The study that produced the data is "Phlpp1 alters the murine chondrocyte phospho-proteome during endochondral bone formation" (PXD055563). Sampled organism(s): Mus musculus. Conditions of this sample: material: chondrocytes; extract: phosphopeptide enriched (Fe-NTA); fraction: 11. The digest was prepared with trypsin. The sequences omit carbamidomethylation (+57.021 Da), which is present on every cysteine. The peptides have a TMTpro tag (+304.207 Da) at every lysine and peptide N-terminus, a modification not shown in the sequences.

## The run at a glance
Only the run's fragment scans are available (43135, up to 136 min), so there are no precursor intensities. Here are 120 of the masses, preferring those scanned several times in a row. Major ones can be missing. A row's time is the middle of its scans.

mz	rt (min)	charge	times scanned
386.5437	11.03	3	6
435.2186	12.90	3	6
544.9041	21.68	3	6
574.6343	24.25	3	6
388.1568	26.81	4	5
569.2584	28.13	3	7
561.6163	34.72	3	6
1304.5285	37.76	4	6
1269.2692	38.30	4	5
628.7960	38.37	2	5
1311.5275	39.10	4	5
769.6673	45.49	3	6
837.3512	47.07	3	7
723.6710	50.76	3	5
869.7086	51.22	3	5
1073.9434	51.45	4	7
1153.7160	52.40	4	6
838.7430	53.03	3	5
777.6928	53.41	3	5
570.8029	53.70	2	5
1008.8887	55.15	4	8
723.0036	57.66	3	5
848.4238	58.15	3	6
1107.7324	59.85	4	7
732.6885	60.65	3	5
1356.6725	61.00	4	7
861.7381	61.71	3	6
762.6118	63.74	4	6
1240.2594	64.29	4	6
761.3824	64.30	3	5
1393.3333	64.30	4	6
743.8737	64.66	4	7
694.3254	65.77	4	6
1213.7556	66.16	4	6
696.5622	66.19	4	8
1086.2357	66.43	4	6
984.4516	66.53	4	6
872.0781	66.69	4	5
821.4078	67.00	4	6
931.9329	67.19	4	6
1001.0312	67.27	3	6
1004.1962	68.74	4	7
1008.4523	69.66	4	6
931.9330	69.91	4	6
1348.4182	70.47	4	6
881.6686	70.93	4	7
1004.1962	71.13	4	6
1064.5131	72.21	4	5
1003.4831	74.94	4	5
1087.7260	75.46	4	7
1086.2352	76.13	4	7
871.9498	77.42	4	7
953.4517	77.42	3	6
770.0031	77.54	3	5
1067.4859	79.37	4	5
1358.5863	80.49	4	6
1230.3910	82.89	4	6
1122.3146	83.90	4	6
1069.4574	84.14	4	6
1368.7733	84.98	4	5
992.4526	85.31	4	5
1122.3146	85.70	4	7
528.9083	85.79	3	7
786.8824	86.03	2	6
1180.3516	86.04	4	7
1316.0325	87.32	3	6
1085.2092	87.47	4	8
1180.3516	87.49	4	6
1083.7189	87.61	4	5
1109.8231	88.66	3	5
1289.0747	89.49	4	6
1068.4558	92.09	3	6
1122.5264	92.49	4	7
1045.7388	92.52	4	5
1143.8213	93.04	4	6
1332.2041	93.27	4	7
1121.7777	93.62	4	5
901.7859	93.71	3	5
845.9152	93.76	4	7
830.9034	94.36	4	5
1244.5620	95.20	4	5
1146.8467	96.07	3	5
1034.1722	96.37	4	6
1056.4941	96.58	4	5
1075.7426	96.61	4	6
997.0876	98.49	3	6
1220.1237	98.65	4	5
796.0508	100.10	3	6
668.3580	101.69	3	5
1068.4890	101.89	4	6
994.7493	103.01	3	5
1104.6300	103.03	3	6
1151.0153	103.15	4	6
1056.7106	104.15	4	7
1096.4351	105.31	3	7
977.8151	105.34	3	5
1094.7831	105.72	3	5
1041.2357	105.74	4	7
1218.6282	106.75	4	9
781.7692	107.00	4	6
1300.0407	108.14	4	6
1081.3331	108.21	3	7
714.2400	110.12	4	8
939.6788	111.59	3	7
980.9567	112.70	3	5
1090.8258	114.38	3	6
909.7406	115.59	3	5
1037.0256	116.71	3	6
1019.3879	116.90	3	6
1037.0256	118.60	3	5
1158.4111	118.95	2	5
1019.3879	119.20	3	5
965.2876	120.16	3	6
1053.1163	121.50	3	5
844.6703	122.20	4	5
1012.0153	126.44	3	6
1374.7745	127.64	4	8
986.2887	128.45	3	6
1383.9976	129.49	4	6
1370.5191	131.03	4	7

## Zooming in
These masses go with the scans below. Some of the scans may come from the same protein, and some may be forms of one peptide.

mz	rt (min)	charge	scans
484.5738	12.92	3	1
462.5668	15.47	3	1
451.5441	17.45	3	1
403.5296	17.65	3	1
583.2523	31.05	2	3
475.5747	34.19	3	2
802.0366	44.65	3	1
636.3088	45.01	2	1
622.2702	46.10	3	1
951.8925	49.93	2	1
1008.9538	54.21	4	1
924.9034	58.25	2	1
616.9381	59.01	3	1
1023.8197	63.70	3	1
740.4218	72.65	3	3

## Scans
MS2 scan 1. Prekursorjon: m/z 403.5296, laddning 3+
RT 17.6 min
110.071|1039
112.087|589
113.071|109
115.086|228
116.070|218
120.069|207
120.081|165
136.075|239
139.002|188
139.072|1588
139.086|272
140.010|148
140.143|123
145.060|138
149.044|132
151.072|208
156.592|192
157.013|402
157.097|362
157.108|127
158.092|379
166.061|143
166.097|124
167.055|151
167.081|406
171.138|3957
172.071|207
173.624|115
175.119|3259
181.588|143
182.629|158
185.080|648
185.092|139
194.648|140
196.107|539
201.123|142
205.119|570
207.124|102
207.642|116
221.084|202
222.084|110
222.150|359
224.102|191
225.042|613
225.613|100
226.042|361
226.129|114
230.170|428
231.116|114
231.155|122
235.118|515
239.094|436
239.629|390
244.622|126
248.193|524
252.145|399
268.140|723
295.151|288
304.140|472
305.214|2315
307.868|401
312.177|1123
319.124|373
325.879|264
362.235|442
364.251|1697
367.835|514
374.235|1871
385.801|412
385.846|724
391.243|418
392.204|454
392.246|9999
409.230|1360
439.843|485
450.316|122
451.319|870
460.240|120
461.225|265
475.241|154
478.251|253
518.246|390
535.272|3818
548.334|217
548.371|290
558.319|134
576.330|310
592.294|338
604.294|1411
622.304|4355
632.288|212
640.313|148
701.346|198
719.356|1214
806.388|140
Peak assignments: immonium H = 110.071; immonium R-17 = 112.087; int SG = 145.060; y2(2+) = 156.592; int PS-28 = 157.097; y1-18 = 157.108; y1-17 = 158.092; int PS-18 = 167.081; y1 = 175.119; int PS = 185.092; y3(2+) = 205.119; int PH-28 = 207.124; int PH = 235.118; y4-98(2+) = 239.629; y5-98(2+) = 268.140; y2-17 = 295.151; intact tag = 305.214; y2 = 312.177; a1 = 364.251; y3-17 = 392.204; b1 = 392.246; y3 = 409.230; y4-98 = 478.251; y5-98 = 535.272; a3 = 548.334; b3-18 = 558.319; b3 = 576.330; y6-98 = 622.304; y7-98 = 719.356
Rank 1: SPSGS[Phospho]PHR
Match confidence: 99%
Protein: Serine/arginine-rich splicing factor 7 (Srsf7, Q8BL97) (or a close relative)

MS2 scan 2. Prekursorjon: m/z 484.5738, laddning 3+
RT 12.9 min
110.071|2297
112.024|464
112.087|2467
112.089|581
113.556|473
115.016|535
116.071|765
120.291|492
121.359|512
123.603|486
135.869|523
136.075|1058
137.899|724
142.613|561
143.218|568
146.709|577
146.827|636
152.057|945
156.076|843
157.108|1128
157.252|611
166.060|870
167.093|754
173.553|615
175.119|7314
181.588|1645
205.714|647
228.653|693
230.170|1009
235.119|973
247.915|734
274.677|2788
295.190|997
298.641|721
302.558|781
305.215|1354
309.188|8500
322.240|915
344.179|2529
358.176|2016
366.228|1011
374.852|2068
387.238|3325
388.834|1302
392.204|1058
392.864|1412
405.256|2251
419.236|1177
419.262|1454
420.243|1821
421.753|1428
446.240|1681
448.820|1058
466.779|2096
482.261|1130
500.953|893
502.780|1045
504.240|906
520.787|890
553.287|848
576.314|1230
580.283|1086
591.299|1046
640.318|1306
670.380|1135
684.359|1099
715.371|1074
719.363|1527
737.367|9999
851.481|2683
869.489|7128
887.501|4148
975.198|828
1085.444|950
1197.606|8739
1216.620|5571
Peak assignments: immonium H = 110.071; immonium R-17 = 112.087; y1-18 = 157.108; y1 = 175.119; b2(2+) = 274.677; intact tag = 305.215; b3-98(2+) = 309.188; b3(2+) = 358.176; y3-17 = 392.204; y5 = 553.287; y6 = 640.318; y7-18 = 719.363; y7 = 737.367
Rank 1: SRS[Phospho]PSGSPHR
Match confidence: 98%
Protein: Serine/arginine-rich splicing factor 7 (Srsf7, Q8BL97)

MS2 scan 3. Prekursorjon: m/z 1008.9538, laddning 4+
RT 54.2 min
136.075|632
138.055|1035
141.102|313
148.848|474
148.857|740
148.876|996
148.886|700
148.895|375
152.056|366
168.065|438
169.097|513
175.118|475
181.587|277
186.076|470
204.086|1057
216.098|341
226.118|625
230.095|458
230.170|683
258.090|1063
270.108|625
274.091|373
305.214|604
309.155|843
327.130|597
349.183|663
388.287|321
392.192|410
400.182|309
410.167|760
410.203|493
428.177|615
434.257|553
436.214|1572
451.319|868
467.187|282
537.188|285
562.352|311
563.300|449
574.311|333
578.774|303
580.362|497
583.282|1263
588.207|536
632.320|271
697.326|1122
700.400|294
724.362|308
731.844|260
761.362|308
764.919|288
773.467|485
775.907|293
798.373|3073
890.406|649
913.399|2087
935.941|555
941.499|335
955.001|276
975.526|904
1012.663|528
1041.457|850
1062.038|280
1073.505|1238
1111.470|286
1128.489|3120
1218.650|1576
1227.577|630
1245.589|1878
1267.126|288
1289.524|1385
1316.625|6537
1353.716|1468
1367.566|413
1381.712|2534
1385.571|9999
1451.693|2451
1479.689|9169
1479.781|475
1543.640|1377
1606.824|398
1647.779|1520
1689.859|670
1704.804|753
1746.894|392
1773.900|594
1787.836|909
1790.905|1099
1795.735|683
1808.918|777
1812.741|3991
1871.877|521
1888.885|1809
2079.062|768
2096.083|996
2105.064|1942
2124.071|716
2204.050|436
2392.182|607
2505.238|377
Peak assignments: immonium Y = 136.075; int PA-28 = 141.102; int PA = 169.097; y1 = 175.118; int SQ = 216.098; int PAG = 226.118; int PC-28 = 230.095; int PC = 258.090; int PGN[Deamidated] = 270.108; intact tag = 305.214; int PGN[Deamidated]G = 327.130; y3 = 349.183; b7(3+) = 392.192; int PGN[Deamidated]GT = 428.177; y4 = 436.214; b8-98(2+) = 574.311; b7-18(2+) = 578.774; y5 = 583.282; int PCSQD = 588.207; y6 = 697.326; b4-98 = 773.467; y7 = 798.373; y8 = 913.399; b6-98 = 975.526; y9 = 1041.457; b19-98(2+) = 1062.038; b6 = 1073.505; y10-17 = 1111.470; y10 = 1128.489; b9-98 = 1218.650; b8-18 = 1227.577; b8 = 1245.589; b9 = 1316.625; y12-18 = 1367.566; b10-98 = 1381.712; y12 = 1385.571; a10 = 1451.693; b10 = 1479.689; y14 = 1543.640; b13-98 = 1606.824; b12 = 1647.779; b13 = 1704.804; b14-18 = 1787.836; b15-98 = 1808.918; y17 = 1812.741; b15-18 = 1888.885; b22-98 = 2392.182
Rank 1: RRS[Phospho]SSDTAAYPAGTTVGGTPGN[Deamidated]GTPCSQDTNFSSSR
Match confidence: 90%
Protein: Histone-lysine N-methyltransferase SETD1A (Setd1a, E9PYH6)

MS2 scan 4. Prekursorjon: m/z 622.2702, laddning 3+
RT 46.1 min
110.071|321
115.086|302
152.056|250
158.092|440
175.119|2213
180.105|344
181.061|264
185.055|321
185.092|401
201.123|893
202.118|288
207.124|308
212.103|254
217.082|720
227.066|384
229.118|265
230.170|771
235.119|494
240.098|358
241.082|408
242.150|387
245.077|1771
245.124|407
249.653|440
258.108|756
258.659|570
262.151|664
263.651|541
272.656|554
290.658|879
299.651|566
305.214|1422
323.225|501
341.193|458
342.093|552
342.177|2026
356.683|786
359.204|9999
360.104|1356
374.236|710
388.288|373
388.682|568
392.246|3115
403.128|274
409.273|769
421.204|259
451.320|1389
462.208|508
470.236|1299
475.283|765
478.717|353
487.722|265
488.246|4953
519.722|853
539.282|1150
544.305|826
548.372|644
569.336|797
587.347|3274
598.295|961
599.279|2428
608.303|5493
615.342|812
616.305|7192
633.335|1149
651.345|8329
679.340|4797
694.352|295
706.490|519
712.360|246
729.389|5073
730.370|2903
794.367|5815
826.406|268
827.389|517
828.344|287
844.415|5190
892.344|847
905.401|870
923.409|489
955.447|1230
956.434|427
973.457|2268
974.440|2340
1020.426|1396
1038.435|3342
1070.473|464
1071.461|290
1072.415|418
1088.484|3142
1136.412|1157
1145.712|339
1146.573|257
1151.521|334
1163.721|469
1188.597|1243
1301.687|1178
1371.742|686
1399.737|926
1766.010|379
Peak assignments: y1-17 = 158.092; y1 = 175.119; y3(2+) = 180.105; int PS = 185.092; int DL-28 = 201.123; int DE-28 = 217.082; int DE-18 = 227.066; int DL = 229.118; int QE-18 = 240.098; int LQ = 242.150; int DE = 245.077; y2-17 = 245.124; int QE = 258.108; y2 = 262.151; y5-18(2+) = 299.651; intact tag = 305.214; y3-18 = 341.193; int DED-18 = 342.093; y3-17 = 342.177; y6-17(2+) = 356.683; y3 = 359.204; int DED = 360.104; b1 = 392.246; y4-18 = 470.236; b2-64 = 475.283; y8-17(2+) = 478.717; y4 = 488.246; b2 = 539.282; y5-18 = 598.295; y5-17 = 599.279; b3-98 = 608.303; y5 = 616.305; b4-98 = 679.340; y6-17 = 712.360; y6 = 729.389; b5-98 = 794.367; y7-18 = 826.406; y7-17 = 827.389; b5-64 = 828.344; y7 = 844.415; b5 = 892.344; b6-98 = 923.409; y8-18 = 955.447; y8-17 = 956.434; y8 = 973.457; b7-98 = 1038.435; y9-18 = 1070.473; y9-17 = 1071.461; b7-64 = 1072.415; y9 = 1088.484; b7 = 1136.412; b8-98 = 1151.521
Rank 1: SM[Oxidation]S[Phospho]ADEDLQEPSR
Match confidence: 99%
Protein: Negative elongation factor E (Nelfe, P19426)

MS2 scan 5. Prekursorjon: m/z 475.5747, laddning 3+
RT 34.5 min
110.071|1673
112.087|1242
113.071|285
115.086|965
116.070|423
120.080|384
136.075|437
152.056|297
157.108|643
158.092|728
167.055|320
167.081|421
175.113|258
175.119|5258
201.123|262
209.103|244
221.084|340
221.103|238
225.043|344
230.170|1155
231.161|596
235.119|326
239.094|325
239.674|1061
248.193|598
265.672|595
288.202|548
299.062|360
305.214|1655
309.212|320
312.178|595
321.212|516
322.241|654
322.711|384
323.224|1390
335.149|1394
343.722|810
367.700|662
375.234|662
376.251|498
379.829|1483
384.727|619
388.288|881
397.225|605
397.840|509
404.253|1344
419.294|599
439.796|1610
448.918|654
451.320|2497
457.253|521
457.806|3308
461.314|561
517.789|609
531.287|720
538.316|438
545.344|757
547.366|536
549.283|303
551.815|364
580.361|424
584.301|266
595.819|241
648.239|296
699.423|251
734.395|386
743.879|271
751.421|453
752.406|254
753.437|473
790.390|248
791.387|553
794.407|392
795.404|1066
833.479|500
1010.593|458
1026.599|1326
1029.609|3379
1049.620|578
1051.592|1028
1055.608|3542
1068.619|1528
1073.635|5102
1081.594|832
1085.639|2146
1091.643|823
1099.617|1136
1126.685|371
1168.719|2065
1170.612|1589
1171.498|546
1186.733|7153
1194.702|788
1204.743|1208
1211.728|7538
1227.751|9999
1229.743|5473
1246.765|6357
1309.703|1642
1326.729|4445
Peak assignments: immonium R-17 = 112.087; y1-18 = 157.108; y1-17 = 158.092; y1 = 175.119; b1(2+) = 231.161; b2-98(2+) = 265.672; y2 = 288.202; intact tag = 305.214; b3-98(2+) = 343.722; y3 = 375.234; b1 = 461.314; y6-98 = 699.423
Rank 1: RS[Phospho]RS[Phospho]VSLR
Match confidence: 80%
Protein: Serine/arginine-rich splicing factor 7 (Srsf7, Q8BL97), if the peptide is right

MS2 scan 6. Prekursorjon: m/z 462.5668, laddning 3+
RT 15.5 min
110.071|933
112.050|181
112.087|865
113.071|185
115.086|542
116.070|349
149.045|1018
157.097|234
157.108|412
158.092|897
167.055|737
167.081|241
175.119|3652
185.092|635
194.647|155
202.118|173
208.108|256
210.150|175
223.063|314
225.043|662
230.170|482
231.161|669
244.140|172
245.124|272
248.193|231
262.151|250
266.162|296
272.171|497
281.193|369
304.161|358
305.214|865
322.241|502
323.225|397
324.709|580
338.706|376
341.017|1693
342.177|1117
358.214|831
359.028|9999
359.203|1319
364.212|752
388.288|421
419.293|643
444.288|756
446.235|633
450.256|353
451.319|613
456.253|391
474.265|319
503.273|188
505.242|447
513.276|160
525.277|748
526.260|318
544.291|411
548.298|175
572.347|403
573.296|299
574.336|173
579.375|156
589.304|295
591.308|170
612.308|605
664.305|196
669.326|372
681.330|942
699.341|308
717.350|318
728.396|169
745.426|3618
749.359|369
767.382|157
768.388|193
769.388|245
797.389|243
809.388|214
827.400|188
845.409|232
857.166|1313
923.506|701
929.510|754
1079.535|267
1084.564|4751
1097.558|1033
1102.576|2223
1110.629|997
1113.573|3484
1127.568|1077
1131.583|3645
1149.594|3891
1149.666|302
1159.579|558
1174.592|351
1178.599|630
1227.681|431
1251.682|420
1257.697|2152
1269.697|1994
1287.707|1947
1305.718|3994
Peak assignments: immonium R-17 = 112.087; y1-18 = 157.108; y1-17 = 158.092; y1 = 175.119; b1(2+) = 231.161; y2-18 = 244.140; y2-17 = 245.124; y2 = 262.151; intact tag = 305.214; b3(2+) = 338.706; y3-17 = 342.177; y3 = 359.203; y4 = 446.235; b6-18(2+) = 505.242; y5-18 = 525.277; y5-17 = 526.260; b2-17 = 572.347; y6-98 = 612.308; y7-98 = 699.341; b4-98 = 745.426; y8-98 = 827.400; b6-98 = 929.510
Rank 1: RQSS[Phospho]PSPSR
Match confidence: 98%
Protein: SH2 domain-containing adapter protein B (Shb, Q6PD21)

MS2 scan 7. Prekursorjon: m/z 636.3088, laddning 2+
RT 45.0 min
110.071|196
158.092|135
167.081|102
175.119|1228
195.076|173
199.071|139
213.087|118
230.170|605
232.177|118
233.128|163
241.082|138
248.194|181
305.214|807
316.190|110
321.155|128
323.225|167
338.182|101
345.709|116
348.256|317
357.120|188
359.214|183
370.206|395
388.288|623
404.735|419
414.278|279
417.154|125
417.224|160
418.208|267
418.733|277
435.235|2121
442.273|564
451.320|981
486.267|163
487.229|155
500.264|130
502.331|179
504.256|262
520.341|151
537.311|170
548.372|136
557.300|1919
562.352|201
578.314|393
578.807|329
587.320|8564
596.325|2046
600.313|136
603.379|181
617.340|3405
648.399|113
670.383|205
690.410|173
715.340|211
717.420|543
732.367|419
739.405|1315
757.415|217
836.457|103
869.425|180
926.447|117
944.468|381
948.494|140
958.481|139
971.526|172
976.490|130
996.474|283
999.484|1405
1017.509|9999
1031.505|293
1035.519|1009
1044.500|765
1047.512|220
Peak assignments: immonium H = 110.071; y1-17 = 158.092; y1 = 175.119; intact tag = 305.214; y2-17 = 321.155; y2 = 338.182; b4-98(2+) = 370.206; a1 = 414.278; y3-18 = 417.224; y3-17 = 418.208; b5-98(2+) = 418.733; y3 = 435.235; b1 = 442.273; b6-98(2+) = 500.264; y4-98 = 504.256; b2 = 557.300; precursor-98(2+) = 587.320; y5-98 = 617.340; b3 = 670.383; y6-98 = 732.367; b4-98 = 739.405; b5-98 = 836.457
Rank 1: HDLS[Phospho]PYR
Match confidence: 99%
Protein: Cell cycle and apoptosis regulator protein 2 (Ccar2, Q8VDP4)

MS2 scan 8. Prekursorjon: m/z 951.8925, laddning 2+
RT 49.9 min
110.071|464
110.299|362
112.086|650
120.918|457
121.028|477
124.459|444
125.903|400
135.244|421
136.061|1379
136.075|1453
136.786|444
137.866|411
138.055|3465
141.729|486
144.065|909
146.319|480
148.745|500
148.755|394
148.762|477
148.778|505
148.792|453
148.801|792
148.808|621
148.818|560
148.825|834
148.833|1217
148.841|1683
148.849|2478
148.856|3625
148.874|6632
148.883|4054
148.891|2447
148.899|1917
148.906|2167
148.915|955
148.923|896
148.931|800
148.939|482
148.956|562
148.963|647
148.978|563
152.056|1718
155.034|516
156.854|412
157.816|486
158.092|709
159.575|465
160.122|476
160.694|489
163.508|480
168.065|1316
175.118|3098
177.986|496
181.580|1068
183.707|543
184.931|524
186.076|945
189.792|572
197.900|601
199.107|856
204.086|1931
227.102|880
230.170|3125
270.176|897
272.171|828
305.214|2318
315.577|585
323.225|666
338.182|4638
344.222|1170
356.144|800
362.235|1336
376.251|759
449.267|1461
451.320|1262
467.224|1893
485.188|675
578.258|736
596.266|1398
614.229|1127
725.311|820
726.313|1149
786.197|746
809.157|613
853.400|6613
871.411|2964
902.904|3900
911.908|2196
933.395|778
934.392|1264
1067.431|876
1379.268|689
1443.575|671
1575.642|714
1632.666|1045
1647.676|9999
Peak assignments: immonium R-17 = 112.086; immonium Y = 136.075; y1-17 = 158.092; y1 = 175.118; intact tag = 305.214; y2 = 338.182; int PEE = 356.144; b1 = 362.235; b2 = 449.267; y3 = 467.224; int PEEE = 485.188; y4-18 = 578.258; y4 = 596.266; int PEEEE = 614.229; y5 = 725.311; y5 iso1 = 726.313; b6-98 = 853.400; y7-18 = 933.395; y7-18 iso1 = 934.392
Rank 1: GSYGS[Phospho]DPEEEEYR picked at isotope +1
Match confidence: 90%
Protein: Tight junction protein 2 (Tjp2, Q9Z0U1)

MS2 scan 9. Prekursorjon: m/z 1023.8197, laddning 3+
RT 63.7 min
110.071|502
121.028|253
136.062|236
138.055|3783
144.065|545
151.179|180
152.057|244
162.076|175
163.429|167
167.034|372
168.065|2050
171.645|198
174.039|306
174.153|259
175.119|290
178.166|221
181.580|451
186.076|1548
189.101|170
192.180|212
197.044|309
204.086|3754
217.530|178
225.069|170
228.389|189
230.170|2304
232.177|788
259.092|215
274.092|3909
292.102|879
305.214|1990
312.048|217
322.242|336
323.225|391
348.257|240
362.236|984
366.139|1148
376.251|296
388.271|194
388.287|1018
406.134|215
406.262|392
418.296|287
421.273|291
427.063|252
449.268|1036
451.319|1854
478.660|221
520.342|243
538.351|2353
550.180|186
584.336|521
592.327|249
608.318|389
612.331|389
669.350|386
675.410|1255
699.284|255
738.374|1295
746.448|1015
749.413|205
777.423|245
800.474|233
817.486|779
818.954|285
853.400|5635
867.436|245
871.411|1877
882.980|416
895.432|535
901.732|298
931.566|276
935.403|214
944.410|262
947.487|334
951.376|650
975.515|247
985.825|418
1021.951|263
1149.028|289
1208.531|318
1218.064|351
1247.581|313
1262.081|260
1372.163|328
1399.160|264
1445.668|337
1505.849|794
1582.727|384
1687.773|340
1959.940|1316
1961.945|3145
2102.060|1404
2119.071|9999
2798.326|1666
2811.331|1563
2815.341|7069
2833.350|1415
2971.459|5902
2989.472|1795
Peak assignments: immonium H = 110.071; intact tag = 305.214; b1 = 362.236; a2 = 421.273; b2 = 449.268; y1 = 451.319; y2-18 = 520.342; y2 = 538.351; a3 = 584.336; b3 = 612.331; b4 = 669.350; y3 = 675.410; b5-98 = 738.374; y4 = 746.448; y5 = 817.486; b6-98 = 853.400; b6 = 951.376; b18-98(2+) = 1149.028; b9-98 = 1208.531; y10 = 1505.849; y15-17 = 2102.060; y15 = 2119.071
Rank 1: GSYGS[Phospho]DPEEEEYRQQLAAHSK
Match confidence: 99%
Protein: Tight junction protein 2 (Tjp2, Q9Z0U1)

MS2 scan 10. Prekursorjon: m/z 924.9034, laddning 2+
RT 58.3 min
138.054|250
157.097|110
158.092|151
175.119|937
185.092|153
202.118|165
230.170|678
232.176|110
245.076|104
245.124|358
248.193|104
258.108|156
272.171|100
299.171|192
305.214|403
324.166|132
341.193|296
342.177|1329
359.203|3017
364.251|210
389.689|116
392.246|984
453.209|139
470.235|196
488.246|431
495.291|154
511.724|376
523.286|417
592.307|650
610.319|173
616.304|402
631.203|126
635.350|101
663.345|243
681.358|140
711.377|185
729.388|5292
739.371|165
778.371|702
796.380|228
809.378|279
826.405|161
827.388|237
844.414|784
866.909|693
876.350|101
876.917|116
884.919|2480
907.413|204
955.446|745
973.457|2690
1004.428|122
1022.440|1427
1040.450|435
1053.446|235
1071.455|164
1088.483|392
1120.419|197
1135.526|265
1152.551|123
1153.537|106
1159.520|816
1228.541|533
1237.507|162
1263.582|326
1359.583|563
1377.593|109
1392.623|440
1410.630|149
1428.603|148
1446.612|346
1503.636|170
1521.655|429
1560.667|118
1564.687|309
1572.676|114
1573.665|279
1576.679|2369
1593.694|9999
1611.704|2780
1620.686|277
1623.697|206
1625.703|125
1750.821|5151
Relative to scan 4, this peptide measures about 16.00 Da lighter. Recurring here: that scan's y1, y3, y4, y5, y6, y7, y8 and y9. Shifted by that mass: scan 4's b2 to 523.286, b5 to 876.350, b7 to 1120.419.
Peak assignments: int PS-28 = 157.097; y1-17 = 158.092; y1 = 175.119; int PS = 185.092; int DE = 245.076; y2-17 = 245.124; int QE = 258.108; intact tag = 305.214; y3-18 = 341.193; y3-17 = 342.177; y3 = 359.203; a1 = 364.251; b1 = 392.246; y4-18 = 470.235; y4 = 488.246; a2 = 495.291; b2 = 523.286; b3-98 = 592.307; y5 = 616.304; b4-98 = 663.345; y6-18 = 711.377; y6 = 729.388; b5-98 = 778.371; y7-18 = 826.405; y7-17 = 827.388; y7 = 844.414; b5 = 876.350; b6-98 = 907.413; y8-18 = 955.446; y8 = 973.457; b7-98 = 1022.440; y9-17 = 1071.455; y9 = 1088.483; b7 = 1120.419; b8-98 = 1135.526; y10 = 1159.520; y11-98 = 1228.541; b9-98 = 1263.582; y12-98 = 1359.583; b10-98 = 1392.623
Rank 1: SMS[Phospho]ADEDLQEPSR
Match confidence: 99%
Protein: Negative elongation factor E (Nelfe, P19426)

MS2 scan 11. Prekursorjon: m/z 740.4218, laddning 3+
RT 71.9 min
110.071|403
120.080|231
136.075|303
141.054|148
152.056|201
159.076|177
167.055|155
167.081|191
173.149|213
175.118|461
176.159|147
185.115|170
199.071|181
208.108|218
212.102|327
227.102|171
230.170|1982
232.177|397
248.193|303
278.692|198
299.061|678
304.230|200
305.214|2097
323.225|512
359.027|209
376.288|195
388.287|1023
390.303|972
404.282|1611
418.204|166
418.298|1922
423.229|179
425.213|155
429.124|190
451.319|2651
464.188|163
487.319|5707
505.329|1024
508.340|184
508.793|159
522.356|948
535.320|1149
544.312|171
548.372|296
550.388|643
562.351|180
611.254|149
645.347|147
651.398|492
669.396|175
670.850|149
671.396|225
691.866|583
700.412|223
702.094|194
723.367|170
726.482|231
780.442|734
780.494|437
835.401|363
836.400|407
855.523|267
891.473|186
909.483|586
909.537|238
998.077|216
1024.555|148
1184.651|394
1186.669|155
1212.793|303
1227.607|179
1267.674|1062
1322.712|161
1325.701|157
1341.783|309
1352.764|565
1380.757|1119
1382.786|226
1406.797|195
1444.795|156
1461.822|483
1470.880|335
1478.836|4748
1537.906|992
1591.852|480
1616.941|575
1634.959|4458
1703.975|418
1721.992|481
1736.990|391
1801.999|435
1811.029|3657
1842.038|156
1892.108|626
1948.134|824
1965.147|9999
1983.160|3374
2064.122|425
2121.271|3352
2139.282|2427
Peak assignments: intact tag = 305.214; a1 = 390.303; b1 = 418.298; y1 = 451.319; b2-98 = 487.319; y2-17 = 505.329; y2 = 522.356; y3 = 651.398; y6(2+) = 671.396; int PPVK = 726.482; y4 = 780.442; b5-98 = 780.494; int PPVKE = 855.523; y5-18 = 891.473; y5 = 909.483; b6-98 = 1212.793; y6 = 1341.783; b8-98 = 1470.880; y8 = 1537.906; y9-18 = 1616.941; y9 = 1634.959; y10-98 = 1703.975
Rank 1: IS[Phospho]PPVKEEEAK
Match confidence: 99%
Protein: Zinc finger CCCH domain-containing protein 14 (Zc3h14, Q8BJ05)

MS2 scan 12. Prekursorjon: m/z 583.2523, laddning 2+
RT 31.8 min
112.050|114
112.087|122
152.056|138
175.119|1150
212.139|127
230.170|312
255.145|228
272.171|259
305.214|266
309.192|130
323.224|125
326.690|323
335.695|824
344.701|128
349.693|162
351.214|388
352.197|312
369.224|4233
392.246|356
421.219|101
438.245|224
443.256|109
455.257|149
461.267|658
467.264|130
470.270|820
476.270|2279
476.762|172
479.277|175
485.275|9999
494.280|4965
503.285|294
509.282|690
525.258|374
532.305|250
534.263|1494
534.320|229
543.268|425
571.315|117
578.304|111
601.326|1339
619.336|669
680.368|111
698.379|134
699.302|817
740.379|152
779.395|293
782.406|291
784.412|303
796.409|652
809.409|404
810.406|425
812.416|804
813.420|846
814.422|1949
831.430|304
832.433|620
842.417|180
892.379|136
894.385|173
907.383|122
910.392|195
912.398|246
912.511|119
Peak assignments: immonium R-17 = 112.087; y1 = 175.119; y2-17 = 255.145; y2 = 272.171; intact tag = 305.214; y3-18 = 351.214; y3-17 = 352.197; y3 = 369.224; b1 = 392.246; y4-98 = 438.245; b2-98 = 461.267; y5-98 = 509.282; b3-98 = 532.305; precursor-98(2+) = 534.263; b4-98 = 699.302
Rank 1: SS[Phospho]AS[Phospho]PPR
Match confidence: 95%
Protein: Negative elongation factor E (Nelfe, P19426)

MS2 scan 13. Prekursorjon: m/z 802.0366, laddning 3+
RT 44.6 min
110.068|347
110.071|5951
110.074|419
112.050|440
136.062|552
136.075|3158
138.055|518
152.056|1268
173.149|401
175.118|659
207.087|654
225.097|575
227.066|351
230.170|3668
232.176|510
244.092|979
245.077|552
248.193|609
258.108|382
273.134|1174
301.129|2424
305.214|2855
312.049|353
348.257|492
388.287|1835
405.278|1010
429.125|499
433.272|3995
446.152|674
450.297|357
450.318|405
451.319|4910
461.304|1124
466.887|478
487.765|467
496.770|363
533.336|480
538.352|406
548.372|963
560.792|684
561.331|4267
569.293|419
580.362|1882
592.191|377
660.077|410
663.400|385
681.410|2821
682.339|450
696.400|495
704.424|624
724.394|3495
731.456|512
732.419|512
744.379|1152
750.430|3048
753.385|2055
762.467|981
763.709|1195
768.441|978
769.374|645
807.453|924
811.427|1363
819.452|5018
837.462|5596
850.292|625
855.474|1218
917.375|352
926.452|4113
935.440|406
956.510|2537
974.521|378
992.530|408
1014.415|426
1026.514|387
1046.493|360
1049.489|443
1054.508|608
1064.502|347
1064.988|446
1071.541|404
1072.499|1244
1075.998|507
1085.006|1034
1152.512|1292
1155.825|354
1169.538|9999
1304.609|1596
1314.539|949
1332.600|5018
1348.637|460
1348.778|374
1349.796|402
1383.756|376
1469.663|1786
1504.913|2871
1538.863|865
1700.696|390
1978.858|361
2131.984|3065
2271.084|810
Peak assignments: immonium H = 110.071; immonium Y = 136.075; int DQ = 244.092; int YH-28 = 273.134; int YH = 301.129; intact tag = 305.214; a1 = 405.278; b1 = 433.272; int SDQD = 446.152; y1 = 451.319; y6-98(2+) = 487.765; a2 = 533.336; b2 = 561.331; y7-98(2+) = 569.293; y2 = 580.362; y3-18 = 663.400; y3 = 681.410; a3 = 696.400; b3 = 724.394; y4-18 = 750.430; y4 = 768.441; precursor-98(3+) = 769.374; b4 = 811.427; y5-98 = 837.462; b5 = 926.452; y5 = 935.440; y6-98 = 974.521; a6 = 1026.514; b6 = 1054.508; y6 = 1072.499; b7-17 = 1152.512; b7 = 1169.538; a8 = 1304.609; b8 = 1332.600; b9 = 1469.663
Rank 1: QQYSDQDYHS[Phospho]STEK
Match confidence: 65%
Alternatives: QQYSDQDYHSS[Phospho]TEK (35%)
Protein: Tight junction protein 2 (Tjp2, Q9Z0U1)

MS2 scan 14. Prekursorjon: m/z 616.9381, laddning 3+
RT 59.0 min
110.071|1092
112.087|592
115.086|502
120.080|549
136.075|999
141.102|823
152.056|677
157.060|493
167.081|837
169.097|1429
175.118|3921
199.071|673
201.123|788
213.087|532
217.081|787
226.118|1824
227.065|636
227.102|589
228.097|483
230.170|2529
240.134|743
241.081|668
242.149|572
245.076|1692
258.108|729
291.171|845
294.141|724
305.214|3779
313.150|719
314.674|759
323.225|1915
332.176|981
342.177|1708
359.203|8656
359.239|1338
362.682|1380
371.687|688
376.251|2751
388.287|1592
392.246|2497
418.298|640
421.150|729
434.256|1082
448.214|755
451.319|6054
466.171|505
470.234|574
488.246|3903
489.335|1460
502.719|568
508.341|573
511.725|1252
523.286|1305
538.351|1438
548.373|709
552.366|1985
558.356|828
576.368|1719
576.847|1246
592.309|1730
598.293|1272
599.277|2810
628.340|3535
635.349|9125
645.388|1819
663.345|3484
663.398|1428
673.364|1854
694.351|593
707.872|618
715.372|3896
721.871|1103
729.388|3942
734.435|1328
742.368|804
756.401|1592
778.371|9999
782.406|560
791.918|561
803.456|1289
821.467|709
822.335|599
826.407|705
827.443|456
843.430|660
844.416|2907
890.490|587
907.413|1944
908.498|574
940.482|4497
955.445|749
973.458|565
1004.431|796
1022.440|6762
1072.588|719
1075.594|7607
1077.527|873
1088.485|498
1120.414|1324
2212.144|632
The same neutral mass as scan 10, at another charge. Recurring here: that scan's b7, y1, y3, y4, y6, y7, y8 and y9.
Peak assignments: immonium R-17 = 112.087; y1 = 175.118; intact tag = 305.214; y3-17 = 342.177; y3 = 359.203; b1 = 392.246; y4-18 = 470.234; y4 = 488.246; b2 = 523.286; b3-98 = 592.309; y5-18 = 598.293; y5-17 = 599.277; b4-98 = 663.345; y6 = 729.388; b5-98 = 778.371; y7-18 = 826.407; y7 = 844.416; b6-98 = 907.413; y8-18 = 955.445; y8 = 973.458; b7-98 = 1022.440; y9 = 1088.485; b7 = 1120.414
Rank 1: SMS[Phospho]ADEDLQEPSR
Match confidence: 99%
Protein: Negative elongation factor E (Nelfe, P19426)

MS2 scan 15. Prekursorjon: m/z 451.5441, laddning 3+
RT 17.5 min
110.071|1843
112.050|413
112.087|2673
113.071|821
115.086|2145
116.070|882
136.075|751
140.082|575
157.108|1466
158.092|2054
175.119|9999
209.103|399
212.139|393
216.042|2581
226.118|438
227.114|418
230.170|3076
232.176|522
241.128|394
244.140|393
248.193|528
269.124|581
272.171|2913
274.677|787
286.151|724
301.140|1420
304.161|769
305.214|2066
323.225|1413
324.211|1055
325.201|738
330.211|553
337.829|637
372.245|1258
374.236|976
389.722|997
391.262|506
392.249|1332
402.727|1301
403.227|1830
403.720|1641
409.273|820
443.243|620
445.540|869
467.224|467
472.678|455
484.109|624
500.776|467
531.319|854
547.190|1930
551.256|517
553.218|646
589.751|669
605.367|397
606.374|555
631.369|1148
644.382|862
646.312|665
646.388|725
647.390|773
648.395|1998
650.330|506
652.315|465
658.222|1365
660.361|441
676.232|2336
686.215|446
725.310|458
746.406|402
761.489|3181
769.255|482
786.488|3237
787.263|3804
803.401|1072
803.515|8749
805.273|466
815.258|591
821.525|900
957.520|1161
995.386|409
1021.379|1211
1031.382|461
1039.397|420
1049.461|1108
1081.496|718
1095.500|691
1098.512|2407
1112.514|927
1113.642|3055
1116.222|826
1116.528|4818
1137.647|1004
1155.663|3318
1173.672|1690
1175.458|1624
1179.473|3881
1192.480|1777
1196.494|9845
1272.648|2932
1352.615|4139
Peak assignments: immonium R-17 = 112.087; immonium Y = 136.075; y1-18 = 157.108; y1-17 = 158.092; y1 = 175.119; immonium Y(ph) = 216.042; b2(2+) = 274.677; y2-18 = 286.151; y2 = 304.161; intact tag = 305.214; b1 = 392.249; b4(2+) = 403.720; precursor-18(3+) = 445.540; y6-17(2+) = 472.678; b2-17 = 531.319; y3 = 547.190; b6(2+) = 589.751; y4-18 = 658.222; b3-17 = 660.361; y4 = 676.232; y5-18 = 787.263; y5 = 805.273; b5 = 1049.461; precursor = 1352.615
Rank 1: SREEY[Phospho]ER
Match confidence: 99%
Protein: Proepiregulin (Ereg, Q61521)

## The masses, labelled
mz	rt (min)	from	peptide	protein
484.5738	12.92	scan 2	SRS[Phospho]PSGSPHR	Srsf7
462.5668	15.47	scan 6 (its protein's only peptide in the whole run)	RQSS[Phospho]PSPSR	Shb (rests on one peptide)
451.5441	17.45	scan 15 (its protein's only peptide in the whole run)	SREEY[Phospho]ER	Ereg (rests on one peptide)
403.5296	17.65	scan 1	SPSGS[Phospho]PHR	Srsf7 (or a close relative)
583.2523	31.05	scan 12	SS[Phospho]AS[Phospho]PPR	Nelfe
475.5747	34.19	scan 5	RS[Phospho]RS[Phospho]VSLR (uncertain)	Srsf7, if the peptide is right
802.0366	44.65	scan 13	QQYSDQDYHS[Phospho]STEK (site uncertain)	Tjp2
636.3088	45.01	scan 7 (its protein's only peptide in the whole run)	HDLS[Phospho]PYR	Ccar2 (rests on one peptide)
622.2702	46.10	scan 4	SM[Oxidation]S[Phospho]ADEDLQEPSR	Nelfe
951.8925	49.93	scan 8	GSYGS[Phospho]DPEEEEYR picked at isotope +1	Tjp2
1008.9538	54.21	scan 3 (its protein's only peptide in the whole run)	RRS[Phospho]SSDTAAYPAGTTVGGTPGN[Deamidated]GTPCSQDTNFSSSR	Setd1a (rests on one peptide)
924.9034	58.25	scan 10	SMS[Phospho]ADEDLQEPSR	Nelfe
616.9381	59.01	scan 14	SMS[Phospho]ADEDLQEPSR	Nelfe
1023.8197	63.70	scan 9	GSYGS[Phospho]DPEEEEYRQQLAAHSK	Tjp2
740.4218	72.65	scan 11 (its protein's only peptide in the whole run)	IS[Phospho]PPVKEEEAK	Zc3h14 (rests on one peptide)

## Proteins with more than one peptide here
- Scans 1 and 2: 2 peptides of Serine/arginine-rich splicing factor 7 (Srsf7, Q8BL97). These scans cover residues 250-259 of its 267 residues. 1 of the peptides could also come from a close relative. Scan 5 may belong here too.
- Scans 4, 10, 12 and 14: 2 peptides of Negative elongation factor E (Nelfe, P19426). These scans cover residues 113-125 and 178-184 of its 375 residues.
- Scans 8, 9 and 13: 3 peptides of Tight junction protein 2 (Tjp2, Q9Z0U1). These scans cover residues 401-414 and 1132-1152 of its 1167 residues.